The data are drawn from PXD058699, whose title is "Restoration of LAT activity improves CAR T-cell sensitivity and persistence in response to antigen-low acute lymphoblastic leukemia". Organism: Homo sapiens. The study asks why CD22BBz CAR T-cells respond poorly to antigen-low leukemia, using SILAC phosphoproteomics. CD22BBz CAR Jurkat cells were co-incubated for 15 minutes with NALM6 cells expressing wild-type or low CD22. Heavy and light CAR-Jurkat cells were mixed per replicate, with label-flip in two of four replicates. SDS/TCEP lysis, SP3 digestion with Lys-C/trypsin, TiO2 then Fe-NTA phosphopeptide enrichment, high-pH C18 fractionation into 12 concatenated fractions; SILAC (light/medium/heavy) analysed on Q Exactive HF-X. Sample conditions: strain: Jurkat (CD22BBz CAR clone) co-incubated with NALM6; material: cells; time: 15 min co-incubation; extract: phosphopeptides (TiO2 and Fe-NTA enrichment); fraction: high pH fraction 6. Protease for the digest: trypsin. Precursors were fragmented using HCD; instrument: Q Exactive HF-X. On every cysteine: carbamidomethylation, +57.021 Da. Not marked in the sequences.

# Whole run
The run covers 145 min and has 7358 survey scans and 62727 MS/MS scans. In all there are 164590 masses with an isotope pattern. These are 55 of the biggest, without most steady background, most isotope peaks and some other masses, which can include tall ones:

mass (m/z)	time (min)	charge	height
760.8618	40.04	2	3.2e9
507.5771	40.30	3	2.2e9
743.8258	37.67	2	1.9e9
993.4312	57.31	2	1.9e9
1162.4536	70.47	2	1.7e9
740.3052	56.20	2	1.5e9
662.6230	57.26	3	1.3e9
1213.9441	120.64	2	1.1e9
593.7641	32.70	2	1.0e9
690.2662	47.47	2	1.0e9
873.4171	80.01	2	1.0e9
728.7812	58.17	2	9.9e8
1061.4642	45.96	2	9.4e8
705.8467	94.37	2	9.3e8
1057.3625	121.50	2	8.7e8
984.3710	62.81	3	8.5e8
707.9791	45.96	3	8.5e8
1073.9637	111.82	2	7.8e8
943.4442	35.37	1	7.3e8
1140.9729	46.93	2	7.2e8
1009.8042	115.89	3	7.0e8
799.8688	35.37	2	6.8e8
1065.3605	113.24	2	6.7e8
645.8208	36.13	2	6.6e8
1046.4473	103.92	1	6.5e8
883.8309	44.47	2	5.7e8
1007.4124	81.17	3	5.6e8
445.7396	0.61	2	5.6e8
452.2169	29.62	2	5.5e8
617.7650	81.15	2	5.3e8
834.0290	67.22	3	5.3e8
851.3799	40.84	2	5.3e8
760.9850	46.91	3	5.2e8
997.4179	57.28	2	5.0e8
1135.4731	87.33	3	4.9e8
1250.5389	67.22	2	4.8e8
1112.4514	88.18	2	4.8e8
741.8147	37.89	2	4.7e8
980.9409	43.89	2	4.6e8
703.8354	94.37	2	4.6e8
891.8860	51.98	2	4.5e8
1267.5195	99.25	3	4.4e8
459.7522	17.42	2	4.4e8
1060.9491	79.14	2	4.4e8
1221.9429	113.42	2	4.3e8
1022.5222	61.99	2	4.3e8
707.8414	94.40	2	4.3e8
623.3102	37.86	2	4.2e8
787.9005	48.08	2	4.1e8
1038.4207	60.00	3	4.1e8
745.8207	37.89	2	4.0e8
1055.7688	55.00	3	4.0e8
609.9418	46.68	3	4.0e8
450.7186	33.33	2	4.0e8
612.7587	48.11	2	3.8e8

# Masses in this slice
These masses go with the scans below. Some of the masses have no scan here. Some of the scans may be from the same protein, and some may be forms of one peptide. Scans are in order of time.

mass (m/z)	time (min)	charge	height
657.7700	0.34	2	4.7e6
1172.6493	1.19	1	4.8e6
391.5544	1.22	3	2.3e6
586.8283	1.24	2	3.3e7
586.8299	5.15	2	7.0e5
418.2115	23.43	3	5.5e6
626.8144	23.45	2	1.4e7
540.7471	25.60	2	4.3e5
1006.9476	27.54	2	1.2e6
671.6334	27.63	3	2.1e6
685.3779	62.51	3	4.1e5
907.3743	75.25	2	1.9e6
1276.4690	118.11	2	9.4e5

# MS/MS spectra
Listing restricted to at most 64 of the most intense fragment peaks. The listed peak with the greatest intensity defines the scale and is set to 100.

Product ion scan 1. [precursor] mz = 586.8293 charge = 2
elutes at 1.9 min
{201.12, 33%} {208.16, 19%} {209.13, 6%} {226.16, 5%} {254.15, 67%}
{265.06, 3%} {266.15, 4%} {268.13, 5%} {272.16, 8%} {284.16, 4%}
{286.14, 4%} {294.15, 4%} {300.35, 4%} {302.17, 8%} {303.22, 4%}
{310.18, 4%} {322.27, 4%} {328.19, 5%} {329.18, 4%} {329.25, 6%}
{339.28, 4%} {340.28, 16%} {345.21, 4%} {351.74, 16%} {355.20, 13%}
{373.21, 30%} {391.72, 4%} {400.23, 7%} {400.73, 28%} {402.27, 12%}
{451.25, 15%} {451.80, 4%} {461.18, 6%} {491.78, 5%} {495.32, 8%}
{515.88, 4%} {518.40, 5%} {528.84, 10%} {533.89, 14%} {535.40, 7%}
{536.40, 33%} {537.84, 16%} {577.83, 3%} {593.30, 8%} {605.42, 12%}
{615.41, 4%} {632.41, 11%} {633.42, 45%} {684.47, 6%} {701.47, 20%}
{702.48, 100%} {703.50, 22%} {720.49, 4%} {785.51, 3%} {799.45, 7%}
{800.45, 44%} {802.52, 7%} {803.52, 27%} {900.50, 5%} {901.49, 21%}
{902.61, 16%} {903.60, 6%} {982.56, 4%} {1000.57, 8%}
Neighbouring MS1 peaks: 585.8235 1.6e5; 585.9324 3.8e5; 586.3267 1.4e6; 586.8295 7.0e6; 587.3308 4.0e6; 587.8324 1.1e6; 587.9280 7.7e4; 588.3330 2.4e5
Peptide call: ATVTPS[+79.9663]PVK[+4.0251]GK[+4.0251]
Assignment confidence: firm, 99%
Lower-ranked matches: none found
Source protein: Nuclear ubiquitous casein and cyclin-dependent kinase substrate 1 (NUCKS1, Q9H1E3)
Fragment ions:
y7-H3PO4	702.48
b3-H2O	254.15
y7	800.45
int. TV	201.12
y5	536.40
b4	373.21
y7(2+)	400.73
y8-H3PO4	803.52
y8	901.49
y2	208.16
p-H3PO4(2+)	537.84
y7-H3PO4(2+)	351.74
y3	340.28
y8(2+)	451.25
b4-H2O	355.20
y8-H3PO4(2+)	402.27
y6-H3PO4	605.42
b3	272.16
y9	1000.57
int. PS[+79.9663]PVK[+4.0251]	593.30
int. TVT	302.17
int. PVK[+4.0251]	329.25
int. PS[+79.9663]PV	461.18
y9-H2O(2+)	491.78
int. TVT-H2O	284.16
y7-H2O(2+)	391.72
a4	345.21
y9-H2O	982.56
y6-H3PO4(2+)	303.22
y3-H2O	322.27
int. PS[+79.9663]	265.06
p-H2O(2+)	577.83

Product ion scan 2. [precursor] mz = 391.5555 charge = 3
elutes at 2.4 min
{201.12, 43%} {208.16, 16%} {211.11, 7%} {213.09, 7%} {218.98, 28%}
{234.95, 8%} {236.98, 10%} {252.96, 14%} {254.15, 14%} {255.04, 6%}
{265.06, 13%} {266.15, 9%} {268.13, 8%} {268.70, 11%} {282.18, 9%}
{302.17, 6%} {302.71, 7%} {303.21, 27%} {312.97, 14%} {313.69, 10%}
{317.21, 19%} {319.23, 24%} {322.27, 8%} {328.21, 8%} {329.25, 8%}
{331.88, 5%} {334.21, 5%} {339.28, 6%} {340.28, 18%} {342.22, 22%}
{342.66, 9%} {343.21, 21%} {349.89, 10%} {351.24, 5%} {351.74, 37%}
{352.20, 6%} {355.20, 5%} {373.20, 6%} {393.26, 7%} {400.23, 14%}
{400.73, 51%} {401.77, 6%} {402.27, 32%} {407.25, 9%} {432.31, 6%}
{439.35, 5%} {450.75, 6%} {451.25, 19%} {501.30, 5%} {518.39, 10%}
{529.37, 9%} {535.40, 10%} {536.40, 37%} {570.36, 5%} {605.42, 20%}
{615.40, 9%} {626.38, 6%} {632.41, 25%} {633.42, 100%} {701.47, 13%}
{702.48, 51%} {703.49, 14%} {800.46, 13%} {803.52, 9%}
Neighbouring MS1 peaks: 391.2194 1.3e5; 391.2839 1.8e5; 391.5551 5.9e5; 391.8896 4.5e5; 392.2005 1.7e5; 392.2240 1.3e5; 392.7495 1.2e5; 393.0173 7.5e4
Same neutral mass as scan 1, in a different charge state. Shared peaks include scan 1's y2, y3, y5, y7, y7(2+) and y8(2+).
Peptide call: ATVTPS[+79.9663]PVK[+4.0251]GK[+4.0251]
Assignment confidence: firm, 99%
Lower-ranked matches: none found
Source protein: Nuclear ubiquitous casein and cyclin-dependent kinase substrate 1 (NUCKS1, Q9H1E3)
Fragment ions:
y7(2+)	400.73
y7-H3PO4	702.48
y5	536.40
y7-H3PO4(2+)	351.74
y8-H3PO4(2+)	402.27
y6-H3PO4(2+)	303.21
y6-H3PO4	605.42
y8(2+)	451.25
y3	340.28
y2	208.16
b3-H2O	254.15
y7	800.46
y5(2+)	268.70
y8-H3PO4	803.52
y3-H2O	322.27
int. PVK[+4.0251]	329.25
int. TVT	302.17
y6(2+)	352.20
b4-H2O	355.20
y4	439.35

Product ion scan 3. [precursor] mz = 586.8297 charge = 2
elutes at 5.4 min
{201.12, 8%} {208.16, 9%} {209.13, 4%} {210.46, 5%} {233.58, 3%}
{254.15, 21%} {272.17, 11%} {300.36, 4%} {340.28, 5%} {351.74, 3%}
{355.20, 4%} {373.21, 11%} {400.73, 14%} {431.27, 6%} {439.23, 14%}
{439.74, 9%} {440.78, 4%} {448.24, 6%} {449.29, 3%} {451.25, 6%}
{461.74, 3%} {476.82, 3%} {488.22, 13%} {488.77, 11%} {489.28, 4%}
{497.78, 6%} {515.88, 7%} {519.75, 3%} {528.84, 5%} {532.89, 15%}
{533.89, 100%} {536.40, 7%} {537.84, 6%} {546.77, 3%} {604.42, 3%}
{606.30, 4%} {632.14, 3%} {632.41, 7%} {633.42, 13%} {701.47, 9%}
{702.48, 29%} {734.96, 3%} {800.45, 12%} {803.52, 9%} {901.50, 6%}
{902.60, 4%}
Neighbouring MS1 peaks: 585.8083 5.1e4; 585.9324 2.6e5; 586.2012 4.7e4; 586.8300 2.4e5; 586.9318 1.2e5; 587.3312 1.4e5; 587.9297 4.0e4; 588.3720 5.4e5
Same neutral mass as scan 2, in a different charge state, but 3 min later. The peaks in common include scan 2's y2, y3, y5, y7, y7(2+) and y8(2+).
Peptide call: ATVTPS[+79.9663]PVK[+4.0251]GK[+4.0251]
Assignment confidence: firm, 99%
Lower-ranked matches: none found
Source protein: Nuclear ubiquitous casein and cyclin-dependent kinase substrate 1 (NUCKS1, Q9H1E3)
Fragment ions:
y7-H3PO4	702.48
b3-H2O	254.15
y7(2+)	400.73
y7	800.45
b4	373.21
y8-H3PO4	803.52
y2	208.16
y5	536.40
y8(2+)	451.25
y8	901.50
p-H3PO4(2+)	537.84
y3	340.28
y9-H3PO4	902.60
b4-H2O	355.20
y7-H3PO4(2+)	351.74

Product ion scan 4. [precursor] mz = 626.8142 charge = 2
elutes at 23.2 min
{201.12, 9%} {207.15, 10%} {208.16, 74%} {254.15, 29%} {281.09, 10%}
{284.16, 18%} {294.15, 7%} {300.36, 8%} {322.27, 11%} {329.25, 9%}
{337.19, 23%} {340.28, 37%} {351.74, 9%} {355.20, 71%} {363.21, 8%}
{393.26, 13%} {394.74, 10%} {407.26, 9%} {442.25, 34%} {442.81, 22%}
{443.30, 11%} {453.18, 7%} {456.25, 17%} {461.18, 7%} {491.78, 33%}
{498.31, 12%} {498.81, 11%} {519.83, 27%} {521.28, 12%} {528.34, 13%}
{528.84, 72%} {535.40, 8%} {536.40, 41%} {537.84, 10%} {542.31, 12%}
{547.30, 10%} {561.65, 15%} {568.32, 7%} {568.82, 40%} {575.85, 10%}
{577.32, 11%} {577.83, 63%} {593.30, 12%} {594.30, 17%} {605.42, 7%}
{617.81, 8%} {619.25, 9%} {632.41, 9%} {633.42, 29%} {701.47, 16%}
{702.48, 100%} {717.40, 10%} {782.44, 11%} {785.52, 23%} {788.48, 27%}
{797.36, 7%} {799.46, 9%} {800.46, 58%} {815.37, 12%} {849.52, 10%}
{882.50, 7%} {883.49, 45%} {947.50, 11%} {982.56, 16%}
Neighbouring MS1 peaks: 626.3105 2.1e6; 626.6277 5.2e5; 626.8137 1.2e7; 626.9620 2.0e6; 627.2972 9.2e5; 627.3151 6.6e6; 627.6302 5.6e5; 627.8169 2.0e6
Against scan 3, the neutral mass is about 79.97 Da heavier. Recurring here: scan 3's y2, y3, y5 and y7. Moved by the same mass: scan 3's b4 to 453.18.
Peptide call: ATVT[+79.9663]PS[+79.9663]PVK[+4.0251]GK[+4.0251]
Assignment confidence: firm, 99%
Lower-ranked matches: none found
Source protein: Nuclear ubiquitous casein and cyclin-dependent kinase substrate 1 (NUCKS1, Q9H1E3)
Fragment ions:
y7-H3PO4	702.48
y2	208.16
b4-H3PO4	355.20
p-H3PO4(2+)	577.83
y7	800.46
y8-H3PO4	883.49
y5	536.40
y3	340.28
y8-H3PO4(2+)	442.25
y9-H3PO4(2+)	491.78
b3-H2O	254.15
y9-H3PO4	982.56
int. PS[+79.9663]PVK[+4.0251]	593.30
y10-H3PO4(2+)	542.31
b8-H3PO4	815.37
y3-H2O	322.27
b9-H3PO4	947.50
y7-H2O	782.44
int. VT[+79.9663]	281.09
y7-H3PO4(2+)	351.74
int. TV	201.12
int. PVK[+4.0251]	329.25
b6-H3PO4	619.25
p-H2O(2+)	617.81
b4	453.18
int. PS[+79.9663]PV	461.18
y6-H3PO4	605.42

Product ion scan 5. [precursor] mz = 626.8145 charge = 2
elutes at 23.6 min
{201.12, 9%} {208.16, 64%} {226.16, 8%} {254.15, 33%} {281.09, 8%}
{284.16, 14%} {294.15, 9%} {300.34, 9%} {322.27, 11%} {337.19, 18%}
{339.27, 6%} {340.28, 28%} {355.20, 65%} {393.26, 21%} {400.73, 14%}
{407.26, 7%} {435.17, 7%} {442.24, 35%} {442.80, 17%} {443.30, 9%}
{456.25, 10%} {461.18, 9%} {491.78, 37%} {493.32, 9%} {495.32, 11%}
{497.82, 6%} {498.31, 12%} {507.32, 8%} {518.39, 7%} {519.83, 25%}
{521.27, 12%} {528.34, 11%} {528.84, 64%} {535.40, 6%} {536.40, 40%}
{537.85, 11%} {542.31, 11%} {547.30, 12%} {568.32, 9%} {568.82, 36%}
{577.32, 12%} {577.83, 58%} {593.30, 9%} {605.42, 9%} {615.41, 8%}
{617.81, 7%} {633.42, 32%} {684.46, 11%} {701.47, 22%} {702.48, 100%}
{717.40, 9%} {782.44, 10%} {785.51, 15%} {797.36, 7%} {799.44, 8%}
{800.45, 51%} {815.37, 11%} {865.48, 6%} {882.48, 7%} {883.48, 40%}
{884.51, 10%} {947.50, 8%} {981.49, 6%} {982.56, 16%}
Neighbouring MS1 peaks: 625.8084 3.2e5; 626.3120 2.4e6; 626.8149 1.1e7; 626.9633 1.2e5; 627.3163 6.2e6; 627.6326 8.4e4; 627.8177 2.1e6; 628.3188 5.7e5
Same precursor as scan 4 and at about the same time. Shared peaks include that scan's y2, y3, y5 and y7.
Peptide call: ATVT[+79.9663]PS[+79.9663]PVK[+4.0251]GK[+4.0251]
Assignment confidence: firm, 99%
Lower-ranked matches: none found
Source protein: Nuclear ubiquitous casein and cyclin-dependent kinase substrate 1 (NUCKS1, Q9H1E3)
Fragment ions:
y7-H3PO4	702.48
b4-H3PO4	355.20
y2	208.16
p-H3PO4(2+)	577.83
y7	800.45
y8-H3PO4	883.48
y5	536.40
y9-H3PO4(2+)	491.78
y8-H3PO4(2+)	442.24
b3-H2O	254.15
y3	340.28
y9-H3PO4	982.56
y7(2+)	400.73
y10-H3PO4(2+)	542.31
y3-H2O	322.27
b8-H3PO4	815.37
y7-H2O	782.44
int. PS[+79.9663]PV	461.18
int. PS[+79.9663]PVK[+4.0251]	593.30
y6-H3PO4	605.42
int. TV	201.12
b9-H3PO4	947.50
int. VT[+79.9663]	281.09
b4-H2O	435.17
p-H2O(2+)	617.81

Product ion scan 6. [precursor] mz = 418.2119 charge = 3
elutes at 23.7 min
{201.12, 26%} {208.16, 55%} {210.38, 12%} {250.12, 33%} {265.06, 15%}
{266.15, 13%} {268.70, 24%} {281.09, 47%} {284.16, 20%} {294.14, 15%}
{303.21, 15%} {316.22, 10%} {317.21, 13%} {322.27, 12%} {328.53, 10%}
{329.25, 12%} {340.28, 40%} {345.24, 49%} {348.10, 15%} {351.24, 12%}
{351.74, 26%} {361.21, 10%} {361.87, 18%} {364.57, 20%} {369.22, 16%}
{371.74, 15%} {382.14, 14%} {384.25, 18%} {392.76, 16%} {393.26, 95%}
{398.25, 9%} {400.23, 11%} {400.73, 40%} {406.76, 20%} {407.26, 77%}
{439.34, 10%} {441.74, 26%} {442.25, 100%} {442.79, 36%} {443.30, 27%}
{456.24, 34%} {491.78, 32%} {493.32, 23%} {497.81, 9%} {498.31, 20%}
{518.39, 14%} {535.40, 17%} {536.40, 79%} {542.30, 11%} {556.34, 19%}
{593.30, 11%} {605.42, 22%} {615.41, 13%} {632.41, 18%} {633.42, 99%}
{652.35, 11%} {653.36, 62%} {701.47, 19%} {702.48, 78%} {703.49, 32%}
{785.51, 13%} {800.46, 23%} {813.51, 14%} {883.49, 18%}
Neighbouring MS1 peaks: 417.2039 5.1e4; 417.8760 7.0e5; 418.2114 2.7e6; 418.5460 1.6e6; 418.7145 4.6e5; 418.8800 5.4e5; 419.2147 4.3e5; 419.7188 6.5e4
Same neutral mass as scan 4, at another charge. Shared peaks include that scan's y2, y3, y5 and y7.
Peptide call: ATVT[+79.9663]PS[+79.9663]PVK[+4.0251]GK[+4.0251]
Assignment confidence: firm, 98%
Lower-ranked matches: none found
Source protein: Nuclear ubiquitous casein and cyclin-dependent kinase substrate 1 (NUCKS1, Q9H1E3)
Fragment ions:
y8-H3PO4(2+)	442.25
y5	536.40
y7-H3PO4	702.48
y2	208.16
y3	340.28
y7(2+)	400.73
y9-H3PO4(2+)	491.78
y7-H3PO4(2+)	351.74
y5(2+)	268.70
y7	800.46
y6-H3PO4	605.42
y8-H3PO4	883.49
y6-H3PO4(2+)	303.21
int. TVT[+79.9663]	382.14
y3-H2O	322.27
int. PVK[+4.0251]	329.25
int. PS[+79.9663]PVK[+4.0251]	593.30
y10-H3PO4(2+)	542.30

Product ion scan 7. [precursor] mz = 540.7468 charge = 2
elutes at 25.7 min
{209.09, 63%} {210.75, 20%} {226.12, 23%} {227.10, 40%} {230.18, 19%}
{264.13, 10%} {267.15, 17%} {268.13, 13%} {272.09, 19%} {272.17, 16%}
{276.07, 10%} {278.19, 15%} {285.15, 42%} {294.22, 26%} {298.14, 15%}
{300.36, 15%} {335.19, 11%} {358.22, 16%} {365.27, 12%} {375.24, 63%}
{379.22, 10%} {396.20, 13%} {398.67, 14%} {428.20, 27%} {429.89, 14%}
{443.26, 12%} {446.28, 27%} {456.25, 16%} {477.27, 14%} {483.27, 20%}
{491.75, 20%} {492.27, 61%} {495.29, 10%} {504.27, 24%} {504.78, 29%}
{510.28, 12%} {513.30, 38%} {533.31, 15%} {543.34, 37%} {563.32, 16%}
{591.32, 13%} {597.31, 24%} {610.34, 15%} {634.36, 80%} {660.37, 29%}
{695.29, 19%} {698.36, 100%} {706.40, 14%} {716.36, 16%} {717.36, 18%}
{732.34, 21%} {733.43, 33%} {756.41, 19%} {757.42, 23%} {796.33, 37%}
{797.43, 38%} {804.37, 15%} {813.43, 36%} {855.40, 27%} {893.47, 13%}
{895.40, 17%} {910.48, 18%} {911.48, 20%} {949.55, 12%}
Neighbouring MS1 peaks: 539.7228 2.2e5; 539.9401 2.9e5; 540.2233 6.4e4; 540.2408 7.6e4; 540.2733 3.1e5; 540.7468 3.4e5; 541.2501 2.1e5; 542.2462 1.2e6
Peptide call: NAVTSM[+15.9949]S[+79.9663]IR[+6.0201]
Assignment confidence: good, 90%
Lower-ranked matches: NAVTS[+79.9663]M[+15.9949]SIR[+6.0201] (speculative, 10%)
Too few site-determining ions to place the modification firmly.
Source protein: Hyccin (HYCC1, Q9BYI3)
Fragment ions, taking the likeliest candidate:
y6-H3PO4	698.36
b3	285.15
y7-H3PO4	797.43
y6	796.33
y2	294.22
y5-H3PO4	597.31
y6-CH4SO	732.34
p-H3PO4(2+)	491.75
y5	695.29
b3-H2O	267.15
y7	895.40
y6(2+)	398.67
b3-NH3	268.13
y4-H3PO4	510.28

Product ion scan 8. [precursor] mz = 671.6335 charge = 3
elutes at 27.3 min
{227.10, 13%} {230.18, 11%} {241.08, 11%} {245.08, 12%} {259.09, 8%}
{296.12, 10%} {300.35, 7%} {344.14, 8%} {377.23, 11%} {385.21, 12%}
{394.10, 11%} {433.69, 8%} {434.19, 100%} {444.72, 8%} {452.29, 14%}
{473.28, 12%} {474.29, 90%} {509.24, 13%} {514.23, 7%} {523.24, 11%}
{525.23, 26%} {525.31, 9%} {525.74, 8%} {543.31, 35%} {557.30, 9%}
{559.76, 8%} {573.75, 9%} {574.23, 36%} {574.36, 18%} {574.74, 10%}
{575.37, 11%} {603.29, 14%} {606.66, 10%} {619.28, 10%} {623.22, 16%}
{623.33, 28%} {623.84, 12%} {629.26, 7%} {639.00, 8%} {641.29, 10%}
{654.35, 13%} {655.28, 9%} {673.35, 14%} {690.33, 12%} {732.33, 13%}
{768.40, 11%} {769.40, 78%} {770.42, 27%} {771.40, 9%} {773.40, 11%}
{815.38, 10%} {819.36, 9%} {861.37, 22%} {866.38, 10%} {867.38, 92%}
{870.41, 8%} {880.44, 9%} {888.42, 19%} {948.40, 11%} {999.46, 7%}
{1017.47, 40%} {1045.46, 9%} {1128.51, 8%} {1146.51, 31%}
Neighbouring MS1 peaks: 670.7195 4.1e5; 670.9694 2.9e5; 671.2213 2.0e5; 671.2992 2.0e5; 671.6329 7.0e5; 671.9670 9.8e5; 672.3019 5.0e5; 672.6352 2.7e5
Peptide call: TPSPK[+4.0251]EEDEEPES[+79.9663]PPEK[+4.0251]
Assignment confidence: firm, 99%
Lower-ranked matches: none found
Source protein: Nuclear ubiquitous casein and cyclin-dependent kinase substrate 1 (NUCKS1, Q9H1E3)
Fragment ions:
y7(2+)	434.19
y7	867.38
y4	474.29
y7-H3PO4	769.40
b9	1017.47
y5-H3PO4	543.31
b10	1146.51
b8	888.42
int. PK[+4.0251]EED	603.29
b9(2+)	509.24
int. EP	227.10
int. PK[+4.0251]EEDE	732.33
int. ED	245.08
y7-H3PO4(2+)	385.21
int. PK[+4.0251]	230.18
b7	773.40
y3	377.23
int. EE-H2O	241.08
int. PES[+79.9663]	394.10
y14-H3PO4(2+)	815.38
y5	641.29
b8(2+)	444.72
b8-H2O	870.41
int. EE	259.09
b10-H2O	1128.51
b9-H2O	999.46

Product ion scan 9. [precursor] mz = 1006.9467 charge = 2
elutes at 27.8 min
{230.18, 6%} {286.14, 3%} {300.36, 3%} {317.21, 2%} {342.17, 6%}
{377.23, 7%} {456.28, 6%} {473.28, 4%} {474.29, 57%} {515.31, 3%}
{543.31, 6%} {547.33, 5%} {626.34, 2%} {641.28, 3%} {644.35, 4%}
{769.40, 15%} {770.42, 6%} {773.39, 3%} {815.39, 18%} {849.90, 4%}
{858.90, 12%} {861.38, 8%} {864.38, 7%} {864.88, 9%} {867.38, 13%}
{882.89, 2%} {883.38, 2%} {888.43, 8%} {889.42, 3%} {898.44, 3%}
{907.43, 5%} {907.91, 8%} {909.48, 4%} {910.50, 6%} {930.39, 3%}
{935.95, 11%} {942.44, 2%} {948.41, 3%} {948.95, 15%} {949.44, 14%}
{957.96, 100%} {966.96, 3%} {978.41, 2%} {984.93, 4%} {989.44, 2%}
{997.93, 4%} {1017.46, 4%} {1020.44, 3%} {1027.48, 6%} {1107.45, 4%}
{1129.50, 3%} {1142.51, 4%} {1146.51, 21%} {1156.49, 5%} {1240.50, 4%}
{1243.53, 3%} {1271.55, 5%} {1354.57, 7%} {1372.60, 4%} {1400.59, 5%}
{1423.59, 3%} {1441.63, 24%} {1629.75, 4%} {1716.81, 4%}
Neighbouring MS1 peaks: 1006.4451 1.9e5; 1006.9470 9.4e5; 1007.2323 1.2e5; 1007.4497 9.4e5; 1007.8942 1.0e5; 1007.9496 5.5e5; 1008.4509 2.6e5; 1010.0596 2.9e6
The same neutral mass as scan 8, in a different charge state. Recurring here: scan 8's b7, b8, b9, b10, y3, y4, y5 and y7.
Peptide call: TPSPK[+4.0251]EEDEEPES[+79.9663]PPEK[+4.0251]
Assignment confidence: firm, 99%
Lower-ranked matches: none found
Source protein: Nuclear ubiquitous casein and cyclin-dependent kinase substrate 1 (NUCKS1, Q9H1E3)
Fragment ions:
p-H3PO4(2+)	957.96
y4	474.29
b13-H3PO4	1441.63
b10	1146.51
y14-H3PO4(2+)	815.39
y7-H3PO4	769.40
y7	867.38
y15-H3PO4(2+)	858.90
y14(2+)+i	864.88
y15(2+)	907.91
b8	888.43
y3	377.23
b12-H2O	1354.57
y14(2+)	864.38
y9-H3PO4	1027.48
y5-H3PO4	543.31
y4-H2O	456.28
int. PK[+4.0251]	230.18
y12-H3PO4	1400.59
y11-H3PO4	1271.55
y16-H3PO4(2+)	907.43
y14-H3PO4	1629.75
b9	1017.46
y15-H3PO4	1716.81
y10	1240.50
y9-H2O	1107.45
p-H2O(2+)	997.93
b6	644.35
b12	1372.60
y10-H3PO4	1142.51
y5	641.28
b10-NH3	1129.50
b7	773.39
b5	515.31
y8-H3PO4	898.44
b3	286.14
b16-H3PO4(2+)	882.89
y8-H2O	978.41
int. SPK[+4.0251]	317.21
b6-H2O	626.34

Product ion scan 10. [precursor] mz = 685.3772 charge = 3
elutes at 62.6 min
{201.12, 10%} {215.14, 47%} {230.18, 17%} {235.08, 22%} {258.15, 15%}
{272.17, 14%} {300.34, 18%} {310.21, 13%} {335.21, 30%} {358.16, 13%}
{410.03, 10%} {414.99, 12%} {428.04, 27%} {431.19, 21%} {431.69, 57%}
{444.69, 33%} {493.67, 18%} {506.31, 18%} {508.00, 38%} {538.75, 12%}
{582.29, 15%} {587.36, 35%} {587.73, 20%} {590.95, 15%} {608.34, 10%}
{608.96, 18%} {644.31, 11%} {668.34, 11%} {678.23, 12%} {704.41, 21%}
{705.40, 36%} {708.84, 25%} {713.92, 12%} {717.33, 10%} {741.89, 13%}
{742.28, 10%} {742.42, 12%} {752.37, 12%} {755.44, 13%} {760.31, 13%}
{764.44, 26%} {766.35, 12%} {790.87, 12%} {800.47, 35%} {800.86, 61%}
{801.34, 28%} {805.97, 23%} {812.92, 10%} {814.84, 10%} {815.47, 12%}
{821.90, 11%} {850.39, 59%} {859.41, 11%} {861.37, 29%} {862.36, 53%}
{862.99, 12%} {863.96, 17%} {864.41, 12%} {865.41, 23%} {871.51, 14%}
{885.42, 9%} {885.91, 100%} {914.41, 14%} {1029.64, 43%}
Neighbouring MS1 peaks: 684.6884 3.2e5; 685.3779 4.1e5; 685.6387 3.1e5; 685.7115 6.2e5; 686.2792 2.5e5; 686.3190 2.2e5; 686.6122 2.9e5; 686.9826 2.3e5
Peptide call: LTLTTSQS[+79.9663]LPK[+4.0251]PSSHGLAK[+4.0251]
Assignment confidence: speculative, 35%
Lower-ranked matches: LTLTTS[+79.9663]QSLPK[+4.0251]PSSHGLAK[+4.0251] (speculative, 25%)
Too few site-determining ions to place the modification firmly.
Source protein: Hyccin (HYCC1, Q9BYI3), if the peptide is right
Fragment ions, taking the likeliest candidate:
b2	215.14
y10	1029.64
y8	800.47
y15-H3PO4(2+)	764.44
y10-H2O(2+)	506.31
y16(2+)	863.96
y17-H3PO4(2+)	871.51
b3-H2O	310.21
y14-H3PO4(2+)	713.92

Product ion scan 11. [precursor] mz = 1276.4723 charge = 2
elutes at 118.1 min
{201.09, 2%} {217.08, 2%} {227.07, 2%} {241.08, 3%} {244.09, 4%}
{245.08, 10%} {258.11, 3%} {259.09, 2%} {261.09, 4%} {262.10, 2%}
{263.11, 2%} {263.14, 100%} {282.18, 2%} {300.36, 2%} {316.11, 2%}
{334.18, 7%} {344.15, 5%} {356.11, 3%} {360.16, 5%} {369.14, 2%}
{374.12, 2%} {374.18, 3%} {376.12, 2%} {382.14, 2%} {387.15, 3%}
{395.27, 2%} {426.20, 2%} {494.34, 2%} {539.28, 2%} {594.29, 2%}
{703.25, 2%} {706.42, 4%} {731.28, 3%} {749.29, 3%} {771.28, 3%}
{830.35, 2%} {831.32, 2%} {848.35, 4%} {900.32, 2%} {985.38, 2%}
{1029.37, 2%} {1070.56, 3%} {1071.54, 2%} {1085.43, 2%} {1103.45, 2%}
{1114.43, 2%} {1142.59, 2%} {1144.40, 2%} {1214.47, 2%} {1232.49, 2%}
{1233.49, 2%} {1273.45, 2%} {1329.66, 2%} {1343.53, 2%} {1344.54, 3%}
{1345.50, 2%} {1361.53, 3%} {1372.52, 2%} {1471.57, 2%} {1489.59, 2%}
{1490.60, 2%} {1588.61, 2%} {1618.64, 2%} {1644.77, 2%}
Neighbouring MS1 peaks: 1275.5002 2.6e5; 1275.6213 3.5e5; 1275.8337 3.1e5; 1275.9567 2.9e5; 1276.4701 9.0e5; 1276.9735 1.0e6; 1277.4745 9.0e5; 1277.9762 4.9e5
Peptide call: EMLMEDVGS[+79.9663]EEEQEEEDEAPF
Assignment confidence: firm, 99%
Lower-ranked matches: none found
Source protein: Nuclear ubiquitous casein and cyclin-dependent kinase substrate 1 (NUCKS1, Q9H1E3)
Fragment ions:
y2	263.14
int. ED	245.08
y3	334.18
int. EDV	344.15
b7	848.35
b2	261.09
int. EQ	258.11
int. EE-H2O	241.08
int. EED-H2O	356.11
b3	374.18
b6	749.29
int. EEQ	387.15
b12-H3PO4	1361.53
b6-H2O	731.28
int. DEA	316.11
b11-H3PO4+i	1233.49
b11-H3PO4	1232.49
int. EED	374.12
int. EE	259.09
b13-H3PO4+i	1490.60
int. ED-CO	217.08
b14-H3PO4	1618.64
b13-H3PO4	1489.59
b7-H2O	830.35
int. ED-H2O	227.07
int. EEQ-H2O	369.14
int. EA	201.09
int. MED	376.12

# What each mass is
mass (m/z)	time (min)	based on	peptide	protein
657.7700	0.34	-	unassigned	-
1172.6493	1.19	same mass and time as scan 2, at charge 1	ATVTPS[+79.9663]PVK[+4.0251]GK[+4.0251]	NUCKS1
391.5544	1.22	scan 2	ATVTPS[+79.9663]PVK[+4.0251]GK[+4.0251]	NUCKS1
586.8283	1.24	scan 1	ATVTPS[+79.9663]PVK[+4.0251]GK[+4.0251]	NUCKS1
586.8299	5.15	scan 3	ATVTPS[+79.9663]PVK[+4.0251]GK[+4.0251]	NUCKS1
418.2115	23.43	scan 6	ATVT[+79.9663]PS[+79.9663]PVK[+4.0251]GK[+4.0251]	NUCKS1
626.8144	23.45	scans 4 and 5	ATVT[+79.9663]PS[+79.9663]PVK[+4.0251]GK[+4.0251]	NUCKS1
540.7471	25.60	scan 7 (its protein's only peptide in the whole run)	NAVTSM[+15.9949]S[+79.9663]IR[+6.0201] (site uncertain)	HYCC1 (rests on one peptide)
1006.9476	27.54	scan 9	TPSPK[+4.0251]EEDEEPES[+79.9663]PPEK[+4.0251]	NUCKS1
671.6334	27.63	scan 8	TPSPK[+4.0251]EEDEEPES[+79.9663]PPEK[+4.0251]	NUCKS1
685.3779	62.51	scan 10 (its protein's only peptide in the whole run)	LTLTTSQS[+79.9663]LPK[+4.0251]PSSHGLAK[+4.0251] (only a guess)	HYCC1, if the peptide is right (rests on one peptide)
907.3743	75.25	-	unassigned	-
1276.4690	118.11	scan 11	EMLMEDVGS[+79.9663]EEEQEEEDEAPF	NUCKS1

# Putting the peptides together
- Scans 1, 2, 3, 4, 5, 6, 8, 9 and 11: 3 peptides of Nuclear ubiquitous casein and cyclin-dependent kinase substrate 1 (NUCKS1, Q9H1E3). These scans cover residues 105-125, 176-186 and 202-218 of its 243 residues.